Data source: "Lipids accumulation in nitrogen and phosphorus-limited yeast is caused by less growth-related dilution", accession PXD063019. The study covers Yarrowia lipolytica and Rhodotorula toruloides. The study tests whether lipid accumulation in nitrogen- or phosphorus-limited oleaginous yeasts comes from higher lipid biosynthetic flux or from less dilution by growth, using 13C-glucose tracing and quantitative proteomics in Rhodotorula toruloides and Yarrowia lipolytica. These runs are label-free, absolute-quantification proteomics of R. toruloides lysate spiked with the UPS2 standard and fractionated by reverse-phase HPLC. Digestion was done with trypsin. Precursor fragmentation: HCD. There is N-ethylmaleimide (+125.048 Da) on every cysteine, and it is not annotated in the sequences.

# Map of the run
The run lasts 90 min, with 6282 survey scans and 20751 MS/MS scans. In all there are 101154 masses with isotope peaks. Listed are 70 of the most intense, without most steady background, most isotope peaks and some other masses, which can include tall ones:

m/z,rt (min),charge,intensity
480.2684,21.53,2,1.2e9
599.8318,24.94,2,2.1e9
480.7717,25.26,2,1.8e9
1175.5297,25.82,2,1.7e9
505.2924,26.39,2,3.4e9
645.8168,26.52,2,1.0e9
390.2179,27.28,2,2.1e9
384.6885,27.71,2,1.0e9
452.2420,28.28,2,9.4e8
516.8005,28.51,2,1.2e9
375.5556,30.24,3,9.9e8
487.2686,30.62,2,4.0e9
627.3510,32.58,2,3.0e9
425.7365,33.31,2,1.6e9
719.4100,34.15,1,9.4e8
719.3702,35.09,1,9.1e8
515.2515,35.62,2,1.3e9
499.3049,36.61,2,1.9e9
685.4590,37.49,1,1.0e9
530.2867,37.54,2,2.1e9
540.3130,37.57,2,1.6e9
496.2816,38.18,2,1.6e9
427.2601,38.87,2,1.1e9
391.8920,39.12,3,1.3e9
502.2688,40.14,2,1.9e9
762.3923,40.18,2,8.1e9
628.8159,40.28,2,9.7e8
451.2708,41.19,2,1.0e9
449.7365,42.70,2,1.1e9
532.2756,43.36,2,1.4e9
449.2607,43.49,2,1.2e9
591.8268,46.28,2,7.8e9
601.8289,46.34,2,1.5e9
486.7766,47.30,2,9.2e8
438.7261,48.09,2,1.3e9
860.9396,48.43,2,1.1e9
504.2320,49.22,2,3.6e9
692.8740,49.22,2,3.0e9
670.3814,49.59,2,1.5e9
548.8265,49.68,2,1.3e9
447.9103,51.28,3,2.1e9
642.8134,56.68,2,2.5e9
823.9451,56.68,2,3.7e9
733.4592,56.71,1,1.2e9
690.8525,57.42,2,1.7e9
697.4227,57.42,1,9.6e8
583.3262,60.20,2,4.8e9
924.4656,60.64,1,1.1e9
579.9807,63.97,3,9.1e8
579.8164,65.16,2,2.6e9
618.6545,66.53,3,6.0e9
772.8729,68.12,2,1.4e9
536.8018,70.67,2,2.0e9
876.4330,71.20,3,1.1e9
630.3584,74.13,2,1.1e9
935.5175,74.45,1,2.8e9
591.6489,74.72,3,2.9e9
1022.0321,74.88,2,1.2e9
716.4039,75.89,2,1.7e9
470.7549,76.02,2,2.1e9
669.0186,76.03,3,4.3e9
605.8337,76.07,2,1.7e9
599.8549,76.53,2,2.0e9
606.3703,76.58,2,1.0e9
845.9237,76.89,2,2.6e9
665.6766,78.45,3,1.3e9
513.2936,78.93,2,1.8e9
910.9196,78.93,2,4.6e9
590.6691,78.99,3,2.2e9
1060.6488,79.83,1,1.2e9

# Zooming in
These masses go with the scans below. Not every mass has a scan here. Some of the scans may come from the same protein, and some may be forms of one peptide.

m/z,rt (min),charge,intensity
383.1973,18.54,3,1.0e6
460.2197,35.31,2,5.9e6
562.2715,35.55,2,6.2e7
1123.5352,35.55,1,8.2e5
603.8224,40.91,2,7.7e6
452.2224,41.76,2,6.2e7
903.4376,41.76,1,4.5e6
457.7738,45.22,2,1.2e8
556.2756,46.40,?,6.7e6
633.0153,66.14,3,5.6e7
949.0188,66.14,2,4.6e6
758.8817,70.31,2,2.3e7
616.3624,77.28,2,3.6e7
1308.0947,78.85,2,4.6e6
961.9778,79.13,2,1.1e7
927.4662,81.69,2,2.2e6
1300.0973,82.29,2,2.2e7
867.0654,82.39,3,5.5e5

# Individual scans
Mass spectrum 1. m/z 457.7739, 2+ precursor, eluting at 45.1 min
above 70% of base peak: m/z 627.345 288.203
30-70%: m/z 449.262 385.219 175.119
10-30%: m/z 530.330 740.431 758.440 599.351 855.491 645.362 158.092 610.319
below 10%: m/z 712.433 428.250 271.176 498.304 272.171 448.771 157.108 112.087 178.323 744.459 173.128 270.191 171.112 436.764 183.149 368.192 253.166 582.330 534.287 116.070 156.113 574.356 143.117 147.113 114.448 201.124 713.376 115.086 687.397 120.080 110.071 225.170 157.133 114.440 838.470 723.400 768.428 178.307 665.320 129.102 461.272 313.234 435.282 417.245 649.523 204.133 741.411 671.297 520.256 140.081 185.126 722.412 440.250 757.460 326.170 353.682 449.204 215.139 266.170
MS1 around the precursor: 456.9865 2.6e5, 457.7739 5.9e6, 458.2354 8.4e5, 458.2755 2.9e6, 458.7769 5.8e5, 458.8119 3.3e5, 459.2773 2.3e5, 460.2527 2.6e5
Proposed peptides:
1. RLDLELR	almost certain
Source protein: BY PROTMAP: gi|472583546|gb|EMS21179.1| DNA/RNA helicase, DEAD/DEAH box type [Rhodosporidium toruloides NP11] gi|647396907|emb|CDR39593.1| RHTO0S04e06854g1_1 [Rhodosporidium toruloides] (FGENESH: predicted gene_1.276, A0A0K3C7H4)
Ions assigned:
immonium R-NH3 112.087
y(1)-H2O 157.108
y(1)-NH3 158.092
y(1) 175.119
b(2)-NH3 253.166
b(2) 270.191
y(2)-NH3 271.176
y(2) 288.203
b(3)-NH3 368.192
b(3) 385.219
y(3) 417.245
prec-H2O^2 448.771
prec-NH3^2 449.262
b(4) 498.304
y(4) 530.330
a(5) 599.351
b(5)-NH3 610.319
b(5) 627.345
y(5) 645.362
a(6) 712.433
b(6)-NH3 723.400
b(6) 740.431
y(6)-NH3 741.411
y(6) 758.440

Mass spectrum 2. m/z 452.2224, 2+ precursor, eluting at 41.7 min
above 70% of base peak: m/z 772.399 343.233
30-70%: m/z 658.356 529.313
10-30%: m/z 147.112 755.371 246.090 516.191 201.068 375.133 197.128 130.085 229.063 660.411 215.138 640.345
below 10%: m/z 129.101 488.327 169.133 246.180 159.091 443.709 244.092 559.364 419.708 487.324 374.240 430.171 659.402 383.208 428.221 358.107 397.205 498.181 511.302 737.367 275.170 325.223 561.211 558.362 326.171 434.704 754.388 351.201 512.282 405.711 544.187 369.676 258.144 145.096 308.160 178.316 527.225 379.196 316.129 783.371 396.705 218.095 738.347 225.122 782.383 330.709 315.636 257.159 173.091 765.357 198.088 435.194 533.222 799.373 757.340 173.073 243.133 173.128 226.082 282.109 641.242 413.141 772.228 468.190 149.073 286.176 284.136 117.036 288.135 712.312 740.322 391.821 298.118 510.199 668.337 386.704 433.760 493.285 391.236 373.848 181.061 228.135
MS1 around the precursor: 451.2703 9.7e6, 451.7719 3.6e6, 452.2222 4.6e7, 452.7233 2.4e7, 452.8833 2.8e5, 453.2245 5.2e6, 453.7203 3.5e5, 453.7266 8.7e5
Proposed peptides:
1. MNEWPVK	almost certain
Source protein: BY PROTMAP: gi|472583546|gb|EMS21179.1| DNA/RNA helicase, DEAD/DEAH box type [Rhodosporidium toruloides NP11] gi|647396907|emb|CDR39593.1| RHTO0S04e06854g1_1 [Rhodosporidium toruloides] (FGENESH: predicted gene_1.276, A0A0K3C7H4)
Ions assigned:
y(1)-H2O 129.101
y(1)-NH3 130.085
y(1) 147.112
immonium W 159.091
internal PV-CO 169.133
internal PV 197.128
a(2) 218.095
internal NE-H2O 226.082
b(2)-NH3 229.063
internal NE 244.092
b(2) 246.090
y(2) 246.180
internal WP 284.136
internal EW-CO 288.135
internal EW-H2O 298.118
internal EW 316.129
y(3)-H2O 325.223
y(3) 343.233
b(3)-NH3 358.107
b(3) 375.133
internal WPV 383.208
y(6)^2 386.704
internal NEW 430.171
prec-NH3^2 443.709
y(4)-H2O 511.302
y(4)-NH3 512.282
internal NEWP 527.225
y(4) 529.313
b(4)-NH3 544.187
b(4) 561.211
y(5)-H2O 640.345
b(5)-NH3 641.242
y(5) 658.356
y(6)-H2O 754.388
y(6)-NH3 755.371
b(6) 757.340
y(6) 772.399

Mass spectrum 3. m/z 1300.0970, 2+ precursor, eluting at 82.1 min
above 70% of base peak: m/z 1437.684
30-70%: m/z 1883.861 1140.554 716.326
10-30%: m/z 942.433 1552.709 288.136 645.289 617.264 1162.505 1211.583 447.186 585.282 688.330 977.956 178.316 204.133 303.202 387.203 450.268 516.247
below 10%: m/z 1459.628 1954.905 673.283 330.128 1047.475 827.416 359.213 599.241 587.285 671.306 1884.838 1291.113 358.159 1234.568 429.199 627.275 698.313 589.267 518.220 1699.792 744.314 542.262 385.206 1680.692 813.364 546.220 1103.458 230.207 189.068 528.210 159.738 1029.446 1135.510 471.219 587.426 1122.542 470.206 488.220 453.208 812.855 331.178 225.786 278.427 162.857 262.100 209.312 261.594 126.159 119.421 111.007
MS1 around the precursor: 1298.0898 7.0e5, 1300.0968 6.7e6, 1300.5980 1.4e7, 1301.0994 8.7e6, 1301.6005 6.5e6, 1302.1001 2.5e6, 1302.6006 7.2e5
Proposed peptides:
1. MGVVEEAPSFDPEAPSEEFTFVGK	almost certain
Source protein: BY PROTMAP: gi|472583546|gb|EMS21179.1| DNA/RNA helicase, DEAD/DEAH box type [Rhodosporidium toruloides NP11] gi|647396907|emb|CDR39593.1| RHTO0S04e06854g1_1 [Rhodosporidium toruloides] (FGENESH: predicted gene_1.276, A0A0K3C7H4)
Ions assigned:
b(2) 189.068
y(2) 204.133
b(3) 288.136
y(3) 303.202
internal EEA 330.128
internal VEE 358.159
internal GVVE 385.206
b(4) 387.203
internal VEEA 429.199
internal PSFD 447.186
y(4) 450.268
b(5) 516.247
b(6)-H2O 627.275
b(6) 645.289
internal PSFDPE 673.283
a(7) 688.330
b(7)-H2O 698.313
b(7) 716.326
y(7) 827.416
y(17)^2 942.433
y(18)^2 977.956
b(10) 1047.475
y(10)-H2O 1122.542
y(10) 1140.554
b(11) 1162.505
y(11) 1211.583
y(23)^2 1234.568
y(13) 1437.684
b(14) 1459.628
y(14) 1552.709
y(15) 1699.792
y(17) 1883.861
y(18) 1954.905

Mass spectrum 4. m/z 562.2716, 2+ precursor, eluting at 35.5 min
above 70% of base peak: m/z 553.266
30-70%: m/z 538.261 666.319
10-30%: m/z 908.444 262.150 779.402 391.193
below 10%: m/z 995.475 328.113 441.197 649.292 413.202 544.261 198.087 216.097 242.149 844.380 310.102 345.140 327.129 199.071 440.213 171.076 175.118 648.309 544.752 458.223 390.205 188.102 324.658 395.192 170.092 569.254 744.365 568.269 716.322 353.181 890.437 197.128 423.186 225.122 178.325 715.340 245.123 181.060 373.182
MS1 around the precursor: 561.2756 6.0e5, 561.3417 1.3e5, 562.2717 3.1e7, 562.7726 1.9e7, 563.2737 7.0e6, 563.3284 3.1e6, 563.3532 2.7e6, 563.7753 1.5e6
Proposed peptides:
1. QSELQFESR	almost certain
Source protein: BY PROTMAP: gi|472583546|gb|EMS21179.1| DNA/RNA helicase, DEAD/DEAH box type [Rhodosporidium toruloides NP11] gi|647396907|emb|CDR39593.1| RHTO0S04e06854g1_1 [Rhodosporidium toruloides] (FGENESH: predicted gene_1.276, A0A0K3C7H4)
Ions assigned:
y(1) 175.118
a(2) 188.102
b(2)-H2O 198.087
b(2)-NH3 199.071
b(2) 216.097
internal LQ 242.149
y(2)-NH3 245.123
y(2) 262.150
y(5)-H2O^2 324.658
b(3)-H2O 327.129
b(3)-NH3 328.113
b(3) 345.140
y(3)-H2O 373.182
y(6)^2 390.205
y(3) 391.193
b(4)-H2O 440.213
b(4)-NH3 441.197
b(4) 458.223
y(4) 538.261
prec-H2O^2 553.266
b(5)-H2O 568.269
b(5)-NH3 569.254
y(5)-H2O 648.309
y(5)-NH3 649.292
y(5) 666.319
b(6)-H2O 715.340
b(6)-NH3 716.322
y(6) 779.402
b(7)-H2O 844.380
y(7)-H2O 890.437
y(7) 908.444
y(8) 995.475

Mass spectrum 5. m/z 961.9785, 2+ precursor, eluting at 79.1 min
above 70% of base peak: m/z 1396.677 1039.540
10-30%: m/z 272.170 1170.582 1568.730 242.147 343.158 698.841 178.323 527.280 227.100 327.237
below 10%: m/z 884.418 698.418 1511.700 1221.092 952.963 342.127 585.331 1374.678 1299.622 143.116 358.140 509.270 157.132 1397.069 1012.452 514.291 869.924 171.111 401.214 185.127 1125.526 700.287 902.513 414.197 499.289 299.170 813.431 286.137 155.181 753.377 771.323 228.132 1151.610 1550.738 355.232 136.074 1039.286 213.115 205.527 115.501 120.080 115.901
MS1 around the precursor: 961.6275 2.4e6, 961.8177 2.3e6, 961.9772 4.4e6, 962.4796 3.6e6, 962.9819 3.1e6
Proposed peptides:
1. ALGLGDPEMPEDLALEPR	almost certain
Source protein: BY PROTMAP: gi|472583546|gb|EMS21179.1| DNA/RNA helicase, DEAD/DEAH box type [Rhodosporidium toruloides NP11] gi|647396907|emb|CDR39593.1| RHTO0S04e06854g1_1 [Rhodosporidium toruloides] (FGENESH: predicted gene_1.276, A0A0K3C7H4)
Ions assigned:
internal LG-CO 143.116
a(2) 157.132
internal LG 171.111
b(2) 185.127
internal PE 227.100
internal GLG 228.132
b(3) 242.147
y(2) 272.170
internal LGD 286.137
a(4) 327.237
internal DPE 342.127
internal GLGD 343.158
b(4) 355.232
internal PEM 358.140
y(3) 401.214
a(6) 499.289
b(6)-H2O 509.270
y(4) 514.291
b(6) 527.280
y(5) 585.331
y(6) 698.418
y(12)^2 698.841
b(8) 753.377
y(16)^2 869.924
b(9) 884.418
prec-H2O^2 952.963
y(9) 1039.540
y(10) 1170.582
y(11) 1299.622
y(12) 1396.677
y(13) 1511.700
y(14) 1568.730

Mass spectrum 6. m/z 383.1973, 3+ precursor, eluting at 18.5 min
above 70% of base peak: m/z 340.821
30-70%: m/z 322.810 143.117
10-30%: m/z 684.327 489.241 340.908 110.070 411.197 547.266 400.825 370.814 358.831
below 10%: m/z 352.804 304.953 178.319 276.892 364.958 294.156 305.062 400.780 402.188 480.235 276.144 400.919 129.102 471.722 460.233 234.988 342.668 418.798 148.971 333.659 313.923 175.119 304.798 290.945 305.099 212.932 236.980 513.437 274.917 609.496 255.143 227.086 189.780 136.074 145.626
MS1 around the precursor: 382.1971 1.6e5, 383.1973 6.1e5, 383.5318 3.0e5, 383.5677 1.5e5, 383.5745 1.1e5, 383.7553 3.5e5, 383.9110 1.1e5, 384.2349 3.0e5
Proposed peptides:
1. GIGVHHSGMPR	almost certain
Source protein: BY PROTMAP: gi|472583546|gb|EMS21179.1| DNA/RNA helicase, DEAD/DEAH box type [Rhodosporidium toruloides NP11] gi|647396907|emb|CDR39593.1| RHTO0S04e06854g1_1 [Rhodosporidium toruloides] (FGENESH: predicted gene_1.276, A0A0K3C7H4)
Ions assigned:
immonium H 110.070
a(2) 143.117
y(1) 175.119
y(2)-NH3 255.143
internal GVH 294.156
y(6)-H2O^2 333.659
y(6)^2 342.668
y(7)-H2O^2 402.188
y(7)^2 411.197
y(4) 460.233
y(9)-H2O^2 480.235
y(9)^2 489.241
y(5) 547.266
y(6) 684.327

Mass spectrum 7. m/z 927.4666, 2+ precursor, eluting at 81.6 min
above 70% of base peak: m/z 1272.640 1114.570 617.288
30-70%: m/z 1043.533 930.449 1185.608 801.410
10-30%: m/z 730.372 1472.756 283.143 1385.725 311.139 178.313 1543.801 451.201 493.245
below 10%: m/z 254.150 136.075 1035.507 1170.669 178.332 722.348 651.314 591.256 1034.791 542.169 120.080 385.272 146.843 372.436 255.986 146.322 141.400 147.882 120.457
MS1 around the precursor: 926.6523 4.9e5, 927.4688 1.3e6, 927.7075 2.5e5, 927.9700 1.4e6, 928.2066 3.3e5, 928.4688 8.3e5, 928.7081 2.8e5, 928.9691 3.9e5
Proposed peptides:
1. FYASLSAAIEALPESER	almost certain
Source protein: BY PROTMAP: gi|472583546|gb|EMS21179.1| DNA/RNA helicase, DEAD/DEAH box type [Rhodosporidium toruloides NP11] gi|647396907|emb|CDR39593.1| RHTO0S04e06854g1_1 [Rhodosporidium toruloides] (FGENESH: predicted gene_1.276, A0A0K3C7H4)
Ions assigned:
immonium F 120.080
immonium Y 136.075
a(2) 283.143
b(2) 311.139
b(4)-H2O 451.201
y(5) 617.288
b(6)-H2O 651.314
b(7)-H2O 722.348
y(6) 730.372
y(7) 801.410
y(8) 930.449
b(10)-H2O 1035.507
y(9) 1043.533
y(10) 1114.570
y(11) 1185.608
y(12) 1272.640
y(13) 1385.725
y(14) 1472.756
y(15) 1543.801

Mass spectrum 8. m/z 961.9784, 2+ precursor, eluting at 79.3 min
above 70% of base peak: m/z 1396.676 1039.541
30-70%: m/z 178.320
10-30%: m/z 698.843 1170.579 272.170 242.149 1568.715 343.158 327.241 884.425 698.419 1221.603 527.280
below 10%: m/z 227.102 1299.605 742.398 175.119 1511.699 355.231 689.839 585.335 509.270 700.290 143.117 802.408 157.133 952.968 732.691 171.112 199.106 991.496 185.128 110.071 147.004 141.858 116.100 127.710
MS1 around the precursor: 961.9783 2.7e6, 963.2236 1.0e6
The same precursor as scan 5 and at about the same time. Shared peaks include that scan's y(6), y(9), y(10), y(11), y(12), y(12)^2, y(13) and y(14).
Proposed peptides:
1. ALGLGDPEMPEDLALEPR	almost certain
Source protein: BY PROTMAP: gi|472583546|gb|EMS21179.1| DNA/RNA helicase, DEAD/DEAH box type [Rhodosporidium toruloides NP11] gi|647396907|emb|CDR39593.1| RHTO0S04e06854g1_1 [Rhodosporidium toruloides] (FGENESH: predicted gene_1.276, A0A0K3C7H4)
Ions assigned:
internal LG-CO 143.117
a(2) 157.133
internal LG 171.112
y(1) 175.119
b(2) 185.128
internal PE-CO 199.106
internal PE 227.102
b(3) 242.149
y(2) 272.170
internal GLGD 343.158
b(4) 355.231
b(6)-H2O 509.270
b(6) 527.280
y(5) 585.335
y(12)-H2O^2 689.839
y(6) 698.419
y(12)^2 698.843
b(9) 884.425
prec-H2O^2 952.968
y(9) 1039.541
y(10) 1170.579
y(11) 1299.605
y(12) 1396.676
y(13) 1511.699
y(14) 1568.715

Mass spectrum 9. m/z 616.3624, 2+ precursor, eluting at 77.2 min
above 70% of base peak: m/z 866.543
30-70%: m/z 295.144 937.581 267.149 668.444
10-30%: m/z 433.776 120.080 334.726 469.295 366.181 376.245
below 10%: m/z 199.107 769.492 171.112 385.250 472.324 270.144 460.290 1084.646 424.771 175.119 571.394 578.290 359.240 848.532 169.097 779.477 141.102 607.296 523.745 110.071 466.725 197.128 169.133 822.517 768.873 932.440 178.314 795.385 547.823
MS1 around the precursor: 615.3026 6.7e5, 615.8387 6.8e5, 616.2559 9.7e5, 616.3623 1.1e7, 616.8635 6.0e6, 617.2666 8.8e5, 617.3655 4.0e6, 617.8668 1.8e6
Proposed peptides:
1. FFAPTPVIAIR	almost certain
Source protein: BY PROTMAP: gi|472583546|gb|EMS21179.1| DNA/RNA helicase, DEAD/DEAH box type [Rhodosporidium toruloides NP11] gi|647396907|emb|CDR39593.1| RHTO0S04e06854g1_1 [Rhodosporidium toruloides] (FGENESH: predicted gene_1.276, A0A0K3C7H4)
Ions assigned:
immonium F 120.080
internal AP-CO 141.102
internal AP 169.097
internal PV-CO 169.133
internal PT-CO 171.112
y(1) 175.119
internal PV 197.128
internal PT 199.107
a(2) 267.149
internal APT 270.144
b(2) 295.144
y(6)^2 334.726
y(3) 359.240
b(3) 366.181
y(7)-H2O^2 376.245
y(7)^2 385.250
y(8)-H2O^2 424.771
y(8)^2 433.776
y(9)-H2O^2 460.290
y(9)^2 469.295
y(4) 472.324
y(5) 571.394
y(6) 668.444
y(7) 769.492
y(8)-H2O 848.532
y(8) 866.543
y(9) 937.581
y(10) 1084.646

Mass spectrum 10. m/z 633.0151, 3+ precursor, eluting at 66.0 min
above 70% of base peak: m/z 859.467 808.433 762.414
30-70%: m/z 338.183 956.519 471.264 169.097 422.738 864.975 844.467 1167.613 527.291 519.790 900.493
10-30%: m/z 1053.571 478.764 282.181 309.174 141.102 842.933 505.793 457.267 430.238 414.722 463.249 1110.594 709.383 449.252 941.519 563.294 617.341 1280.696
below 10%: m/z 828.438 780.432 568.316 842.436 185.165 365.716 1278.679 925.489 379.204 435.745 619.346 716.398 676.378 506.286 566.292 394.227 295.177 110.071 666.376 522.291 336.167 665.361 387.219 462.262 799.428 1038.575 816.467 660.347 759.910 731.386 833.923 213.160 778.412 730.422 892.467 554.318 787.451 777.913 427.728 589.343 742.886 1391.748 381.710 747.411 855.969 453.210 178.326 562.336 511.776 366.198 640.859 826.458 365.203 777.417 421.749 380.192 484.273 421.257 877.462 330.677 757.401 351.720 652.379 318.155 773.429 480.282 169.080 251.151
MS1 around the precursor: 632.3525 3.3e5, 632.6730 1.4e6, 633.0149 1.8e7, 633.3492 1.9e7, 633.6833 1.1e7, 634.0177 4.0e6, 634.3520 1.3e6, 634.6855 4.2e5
Proposed peptides:
1. PALPTHLGGPPPPVLDYR	almost certain
Source protein: BY PROTMAP: gi|472583546|gb|EMS21179.1| DNA/RNA helicase, DEAD/DEAH box type [Rhodosporidium toruloides NP11] gi|647396907|emb|CDR39593.1| RHTO0S04e06854g1_1 [Rhodosporidium toruloides] (FGENESH: predicted gene_1.276, A0A0K3C7H4)
Ions assigned:
immonium H 110.071
a(2) 141.102
b(2) 169.097
internal VL-CO 185.165
internal VL 213.160
internal HL 251.151
b(3) 282.181
b(6)^2 309.174
internal PTH-H2O 318.155
internal PTH 336.167
y(2) 338.183
b(7)^2 365.716
y(6)^2 381.710
b(8)^2 394.227
b(9)^2 422.738
y(7)^2 430.238
internal LPTH 449.252
y(3) 453.210
b(10)-H2O^2 462.262
b(10)^2 471.264
y(8)^2 478.764
b(5) 480.282
b(11)^2 519.790
internal PPVLD 522.291
y(9)^2 527.291
internal PTHLGG 563.294
y(4) 566.292
b(12)^2 568.316
a(6) 589.343
b(6) 617.341
internal PPPVLD 619.346
y(12)^2 640.859
y(5) 665.361
b(14)^2 666.376
y(13)^2 709.383
b(7) 730.422
y(14)^2 759.910
y(6) 762.414
b(16)^2 780.432
b(8) 787.451
y(15)-H2O^2 799.428
y(15)^2 808.433
a(9) 816.467
b(9)-H2O 826.458
y(7)-NH3 842.436
b(9) 844.467
y(16)-H2O^2 855.969
y(7) 859.467
y(16)^2 864.975
y(17)^2 900.493
b(10) 941.519
y(8) 956.519
b(11) 1038.575
y(9) 1053.571
y(10) 1110.594
y(11) 1167.613
y(12) 1280.696

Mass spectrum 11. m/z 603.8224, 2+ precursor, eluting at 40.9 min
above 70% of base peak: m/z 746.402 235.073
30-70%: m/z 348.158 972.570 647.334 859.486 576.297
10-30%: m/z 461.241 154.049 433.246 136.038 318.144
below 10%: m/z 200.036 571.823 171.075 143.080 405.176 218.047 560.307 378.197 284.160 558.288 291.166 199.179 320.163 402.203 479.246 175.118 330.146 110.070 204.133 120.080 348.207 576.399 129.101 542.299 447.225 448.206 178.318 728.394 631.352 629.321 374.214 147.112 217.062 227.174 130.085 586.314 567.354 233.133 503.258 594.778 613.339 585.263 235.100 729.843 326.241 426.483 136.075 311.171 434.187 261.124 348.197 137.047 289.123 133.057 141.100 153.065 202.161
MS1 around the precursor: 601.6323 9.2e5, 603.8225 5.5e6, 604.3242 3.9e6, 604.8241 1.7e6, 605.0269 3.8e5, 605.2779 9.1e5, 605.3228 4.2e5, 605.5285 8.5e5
Proposed peptides:
1. SM[Oxidation]LIVAPTSSGK	almost certain
Source protein: BY PROTMAP: gi|472583546|gb|EMS21179.1| DNA/RNA helicase, DEAD/DEAH box type [Rhodosporidium toruloides NP11] gi|647396907|emb|CDR39593.1| RHTO0S04e06854g1_1 [Rhodosporidium toruloides] (FGENESH: predicted gene_1.276, A0A0K3C7H4)
Ions assigned:
y(1)-H2O 129.101
y(1)-NH3 130.085
y(1) 147.112
b(2)-CH4SO 171.075
internal LI-CO 199.179
y(2) 204.133
b(2)-H2O 217.062
internal LI 227.174
internal M[Oxidation]L-CO 233.133
b(2) 235.073
internal M[Oxidation]L 261.124
b(3)-CH4SO 284.160
y(3) 291.166
a(3) 320.163
internal LIV 326.241
b(3)-H2O 330.146
b(3) 348.158
y(4) 378.197
a(4) 433.246
b(4) 461.241
y(5) 479.246
b(5)-H2O 542.299
y(6)-H2O 558.288
b(5) 560.307
prec-CH4SO^2 571.823
y(6) 576.297
b(6)-H2O 613.339
y(7)-H2O 629.321
b(6) 631.352
y(7) 647.334
b(7) 728.394
y(8) 746.402
y(9) 859.486
y(10) 972.570

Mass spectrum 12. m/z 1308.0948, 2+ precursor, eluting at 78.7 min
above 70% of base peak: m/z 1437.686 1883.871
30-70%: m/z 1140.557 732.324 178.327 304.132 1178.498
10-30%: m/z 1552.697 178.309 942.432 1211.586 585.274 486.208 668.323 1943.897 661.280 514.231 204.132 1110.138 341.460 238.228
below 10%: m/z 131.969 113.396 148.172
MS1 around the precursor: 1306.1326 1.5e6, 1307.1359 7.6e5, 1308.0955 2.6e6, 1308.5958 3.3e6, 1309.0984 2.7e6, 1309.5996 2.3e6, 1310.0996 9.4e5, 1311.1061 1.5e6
Relative to scan 3, the neutral mass is about 16.00 Da heavier. Recurring here: scan 3's y(2), y(10), y(11), y(13), y(14), y(17) and y(17)^2. Moved by the same mass: scan 3's b(3) to 304.132, b(6) to 661.280, b(7) to 732.324, b(11) to 1178.498.
Proposed peptides:
1. M[Oxidation]GVVEEAPSFDPEAPSEEFTFVGK	highly likely
Source protein: BY PROTMAP: gi|472583546|gb|EMS21179.1| DNA/RNA helicase, DEAD/DEAH box type [Rhodosporidium toruloides NP11] gi|647396907|emb|CDR39593.1| RHTO0S04e06854g1_1 [Rhodosporidium toruloides] (FGENESH: predicted gene_1.276, A0A0K3C7H4)
Ions assigned:
y(2) 204.132
b(3) 304.132
b(5)-H2O 514.231
b(6) 661.280
b(7)-CH4SO 668.323
b(7) 732.324
y(17)^2 942.432
y(10) 1140.557
b(11) 1178.498
y(11) 1211.586
y(13) 1437.686
y(14) 1552.697
y(17) 1883.871

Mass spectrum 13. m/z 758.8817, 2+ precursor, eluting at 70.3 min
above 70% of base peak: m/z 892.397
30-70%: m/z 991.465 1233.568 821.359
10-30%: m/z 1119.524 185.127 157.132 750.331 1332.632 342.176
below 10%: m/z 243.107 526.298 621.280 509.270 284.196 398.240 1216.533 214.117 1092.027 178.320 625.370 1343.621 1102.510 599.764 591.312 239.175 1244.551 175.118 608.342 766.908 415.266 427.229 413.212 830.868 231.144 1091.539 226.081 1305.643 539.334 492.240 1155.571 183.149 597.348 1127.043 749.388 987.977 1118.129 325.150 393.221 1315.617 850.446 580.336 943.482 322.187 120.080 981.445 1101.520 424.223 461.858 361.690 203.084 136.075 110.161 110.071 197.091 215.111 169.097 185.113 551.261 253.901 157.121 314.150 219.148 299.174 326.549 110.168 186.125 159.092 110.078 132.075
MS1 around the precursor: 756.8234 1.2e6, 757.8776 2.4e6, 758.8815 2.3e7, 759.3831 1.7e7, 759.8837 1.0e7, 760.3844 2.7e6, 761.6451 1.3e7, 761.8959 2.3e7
Proposed peptides:
1. ALVNQVAAECFAR	almost certain
Source protein: BY PROTMAP: gi|472583546|gb|EMS21179.1| DNA/RNA helicase, DEAD/DEAH box type [Rhodosporidium toruloides NP11] gi|647396907|emb|CDR39593.1| RHTO0S04e06854g1_1 [Rhodosporidium toruloides] (FGENESH: predicted gene_1.276, A0A0K3C7H4)
Ions assigned:
immonium F 120.080
a(2) 157.132
y(1) 175.118
b(2) 185.127
internal VN-CO 186.125
internal VN 214.117
internal NQ-CO 215.111
internal NQ 243.107
b(3) 284.196
internal VNQ 342.176
y(3) 393.221
b(4) 398.240
internal NQVA 413.212
b(5)-NH3 509.270
b(5) 526.298
y(9)-H2O^2 551.261
b(6)-NH3 608.342
y(4) 621.280
b(6) 625.370
y(5) 750.331
y(6) 821.359
y(7) 892.397
y(8) 991.465
y(9)-H2O 1101.520
y(9) 1119.524
y(10)-NH3 1216.533
y(10) 1233.568
y(11)-NH3 1315.617
y(11) 1332.632

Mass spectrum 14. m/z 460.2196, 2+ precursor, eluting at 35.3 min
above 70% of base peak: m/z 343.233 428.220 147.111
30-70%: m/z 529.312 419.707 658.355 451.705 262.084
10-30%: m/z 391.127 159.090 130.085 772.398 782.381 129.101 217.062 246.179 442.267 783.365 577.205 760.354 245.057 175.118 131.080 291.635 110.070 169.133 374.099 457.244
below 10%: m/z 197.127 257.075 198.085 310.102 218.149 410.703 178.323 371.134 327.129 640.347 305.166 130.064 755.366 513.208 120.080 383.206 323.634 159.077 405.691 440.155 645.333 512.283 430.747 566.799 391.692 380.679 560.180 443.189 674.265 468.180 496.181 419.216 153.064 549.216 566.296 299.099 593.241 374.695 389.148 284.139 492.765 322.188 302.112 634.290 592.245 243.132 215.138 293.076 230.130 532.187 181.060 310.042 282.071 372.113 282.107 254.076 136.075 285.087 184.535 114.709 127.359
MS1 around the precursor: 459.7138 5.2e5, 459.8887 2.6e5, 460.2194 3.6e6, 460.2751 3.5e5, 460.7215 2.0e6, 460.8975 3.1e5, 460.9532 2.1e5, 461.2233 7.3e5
Against scan 2, this peptide measures about 15.99 Da heavier. The peaks in common include scan 2's y(1), y(2), y(3), y(4), y(5) and y(6). Moved by the same mass: that scan's b(2) to 262.084, b(3) to 391.127, b(4) to 577.205.
Proposed peptides:
1. M[Oxidation]NEWPVK	almost certain
Source protein: BY PROTMAP: gi|472583546|gb|EMS21179.1| DNA/RNA helicase, DEAD/DEAH box type [Rhodosporidium toruloides NP11] gi|647396907|emb|CDR39593.1| RHTO0S04e06854g1_1 [Rhodosporidium toruloides] (FGENESH: predicted gene_1.276, A0A0K3C7H4)
Ions assigned:
y(1)-H2O 129.101
y(1)-NH3 130.085
y(1) 147.111
immonium W 159.090
internal PV-CO 169.133
internal PV 197.127
b(2)-CH4SO 198.085
b(2)-NH3 245.057
y(2) 246.179
b(2) 262.084
internal WP 284.139
b(3)-CH4SO 327.129
y(3) 343.233
b(3)-NH3 374.099
internal WPV 383.206
b(3) 391.127
prec-CH4SO^2 428.220
prec-NH3^2 451.705
y(4)-NH3 512.283
b(4)-CH4SO 513.208
y(4) 529.312
b(4)-NH3 560.180
b(4) 577.205
y(5)-H2O 640.347
y(5) 658.355
b(5) 674.265
y(6)-NH3 755.366
y(6) 772.398

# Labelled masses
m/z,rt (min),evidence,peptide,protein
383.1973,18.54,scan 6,GIGVHHSGMPR,"BY PROTMAP: gi|472583546|gb|EMS21179.1| DNA/RNA helicase, DEAD/DEAH box type [Rhodosporidium toruloides NP11] gi|647396907|emb|CDR39593.1| RHTO0S04e06854g1_1 [Rhodosporidium toruloides] (A0A0K3C7H4)"
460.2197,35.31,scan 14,M[Oxidation]NEWPVK,"BY PROTMAP: gi|472583546|gb|EMS21179.1| DNA/RNA helicase, DEAD/DEAH box type [Rhodosporidium toruloides NP11] gi|647396907|emb|CDR39593.1| RHTO0S04e06854g1_1 [Rhodosporidium toruloides] (A0A0K3C7H4)"
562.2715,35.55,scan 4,QSELQFESR,"BY PROTMAP: gi|472583546|gb|EMS21179.1| DNA/RNA helicase, DEAD/DEAH box type [Rhodosporidium toruloides NP11] gi|647396907|emb|CDR39593.1| RHTO0S04e06854g1_1 [Rhodosporidium toruloides] (A0A0K3C7H4)"
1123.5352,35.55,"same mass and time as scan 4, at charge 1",QSELQFESR,"BY PROTMAP: gi|472583546|gb|EMS21179.1| DNA/RNA helicase, DEAD/DEAH box type [Rhodosporidium toruloides NP11] gi|647396907|emb|CDR39593.1| RHTO0S04e06854g1_1 [Rhodosporidium toruloides] (A0A0K3C7H4)"
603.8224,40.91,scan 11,SM[Oxidation]LIVAPTSSGK,"BY PROTMAP: gi|472583546|gb|EMS21179.1| DNA/RNA helicase, DEAD/DEAH box type [Rhodosporidium toruloides NP11] gi|647396907|emb|CDR39593.1| RHTO0S04e06854g1_1 [Rhodosporidium toruloides] (A0A0K3C7H4)"
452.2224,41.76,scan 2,MNEWPVK,"BY PROTMAP: gi|472583546|gb|EMS21179.1| DNA/RNA helicase, DEAD/DEAH box type [Rhodosporidium toruloides NP11] gi|647396907|emb|CDR39593.1| RHTO0S04e06854g1_1 [Rhodosporidium toruloides] (A0A0K3C7H4)"
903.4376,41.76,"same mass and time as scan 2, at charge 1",MNEWPVK,"BY PROTMAP: gi|472583546|gb|EMS21179.1| DNA/RNA helicase, DEAD/DEAH box type [Rhodosporidium toruloides NP11] gi|647396907|emb|CDR39593.1| RHTO0S04e06854g1_1 [Rhodosporidium toruloides] (A0A0K3C7H4)"
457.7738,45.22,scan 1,RLDLELR,"BY PROTMAP: gi|472583546|gb|EMS21179.1| DNA/RNA helicase, DEAD/DEAH box type [Rhodosporidium toruloides NP11] gi|647396907|emb|CDR39593.1| RHTO0S04e06854g1_1 [Rhodosporidium toruloides] (A0A0K3C7H4)"
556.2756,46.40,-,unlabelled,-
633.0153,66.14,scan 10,PALPTHLGGPPPPVLDYR,"BY PROTMAP: gi|472583546|gb|EMS21179.1| DNA/RNA helicase, DEAD/DEAH box type [Rhodosporidium toruloides NP11] gi|647396907|emb|CDR39593.1| RHTO0S04e06854g1_1 [Rhodosporidium toruloides] (A0A0K3C7H4)"
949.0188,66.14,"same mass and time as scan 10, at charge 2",PALPTHLGGPPPPVLDYR,"BY PROTMAP: gi|472583546|gb|EMS21179.1| DNA/RNA helicase, DEAD/DEAH box type [Rhodosporidium toruloides NP11] gi|647396907|emb|CDR39593.1| RHTO0S04e06854g1_1 [Rhodosporidium toruloides] (A0A0K3C7H4)"
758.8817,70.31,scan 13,ALVNQVAAECFAR,"BY PROTMAP: gi|472583546|gb|EMS21179.1| DNA/RNA helicase, DEAD/DEAH box type [Rhodosporidium toruloides NP11] gi|647396907|emb|CDR39593.1| RHTO0S04e06854g1_1 [Rhodosporidium toruloides] (A0A0K3C7H4)"
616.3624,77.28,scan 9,FFAPTPVIAIR,"BY PROTMAP: gi|472583546|gb|EMS21179.1| DNA/RNA helicase, DEAD/DEAH box type [Rhodosporidium toruloides NP11] gi|647396907|emb|CDR39593.1| RHTO0S04e06854g1_1 [Rhodosporidium toruloides] (A0A0K3C7H4)"
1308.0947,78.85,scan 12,M[Oxidation]GVVEEAPSFDPEAPSEEFTFVGK,"BY PROTMAP: gi|472583546|gb|EMS21179.1| DNA/RNA helicase, DEAD/DEAH box type [Rhodosporidium toruloides NP11] gi|647396907|emb|CDR39593.1| RHTO0S04e06854g1_1 [Rhodosporidium toruloides] (A0A0K3C7H4)"
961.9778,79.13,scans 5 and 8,ALGLGDPEMPEDLALEPR,"BY PROTMAP: gi|472583546|gb|EMS21179.1| DNA/RNA helicase, DEAD/DEAH box type [Rhodosporidium toruloides NP11] gi|647396907|emb|CDR39593.1| RHTO0S04e06854g1_1 [Rhodosporidium toruloides] (A0A0K3C7H4)"
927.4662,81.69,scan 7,FYASLSAAIEALPESER,"BY PROTMAP: gi|472583546|gb|EMS21179.1| DNA/RNA helicase, DEAD/DEAH box type [Rhodosporidium toruloides NP11] gi|647396907|emb|CDR39593.1| RHTO0S04e06854g1_1 [Rhodosporidium toruloides] (A0A0K3C7H4)"
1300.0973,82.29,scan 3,MGVVEEAPSFDPEAPSEEFTFVGK,"BY PROTMAP: gi|472583546|gb|EMS21179.1| DNA/RNA helicase, DEAD/DEAH box type [Rhodosporidium toruloides NP11] gi|647396907|emb|CDR39593.1| RHTO0S04e06854g1_1 [Rhodosporidium toruloides] (A0A0K3C7H4)"
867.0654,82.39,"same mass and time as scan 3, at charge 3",MGVVEEAPSFDPEAPSEEFTFVGK,"BY PROTMAP: gi|472583546|gb|EMS21179.1| DNA/RNA helicase, DEAD/DEAH box type [Rhodosporidium toruloides NP11] gi|647396907|emb|CDR39593.1| RHTO0S04e06854g1_1 [Rhodosporidium toruloides] (A0A0K3C7H4)"

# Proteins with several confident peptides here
- Scans 1, 2, 3, 4, 5, 6, 7, 8, 9, 10, 11, 12, 13 and 14: 11 peptides of BY PROTMAP: gi|472583546|gb|EMS21179.1| DNA/RNA helicase, DEAD/DEAH box type [Rhodosporidium toruloides NP11] gi|647396907|emb|CDR39593.1| RHTO0S04e06854g1_1 [Rhodosporidium toruloides] (FGENESH: predicted gene_1.276, A0A0K3C7H4). These scans cover residues 326-342, 475-492, 661-667, 868-879, 907-919, 1051-1057, 1080-1097, 1122-1132, 1282-1305, 1335-1345 and 1656-1664 of its 1831 residues.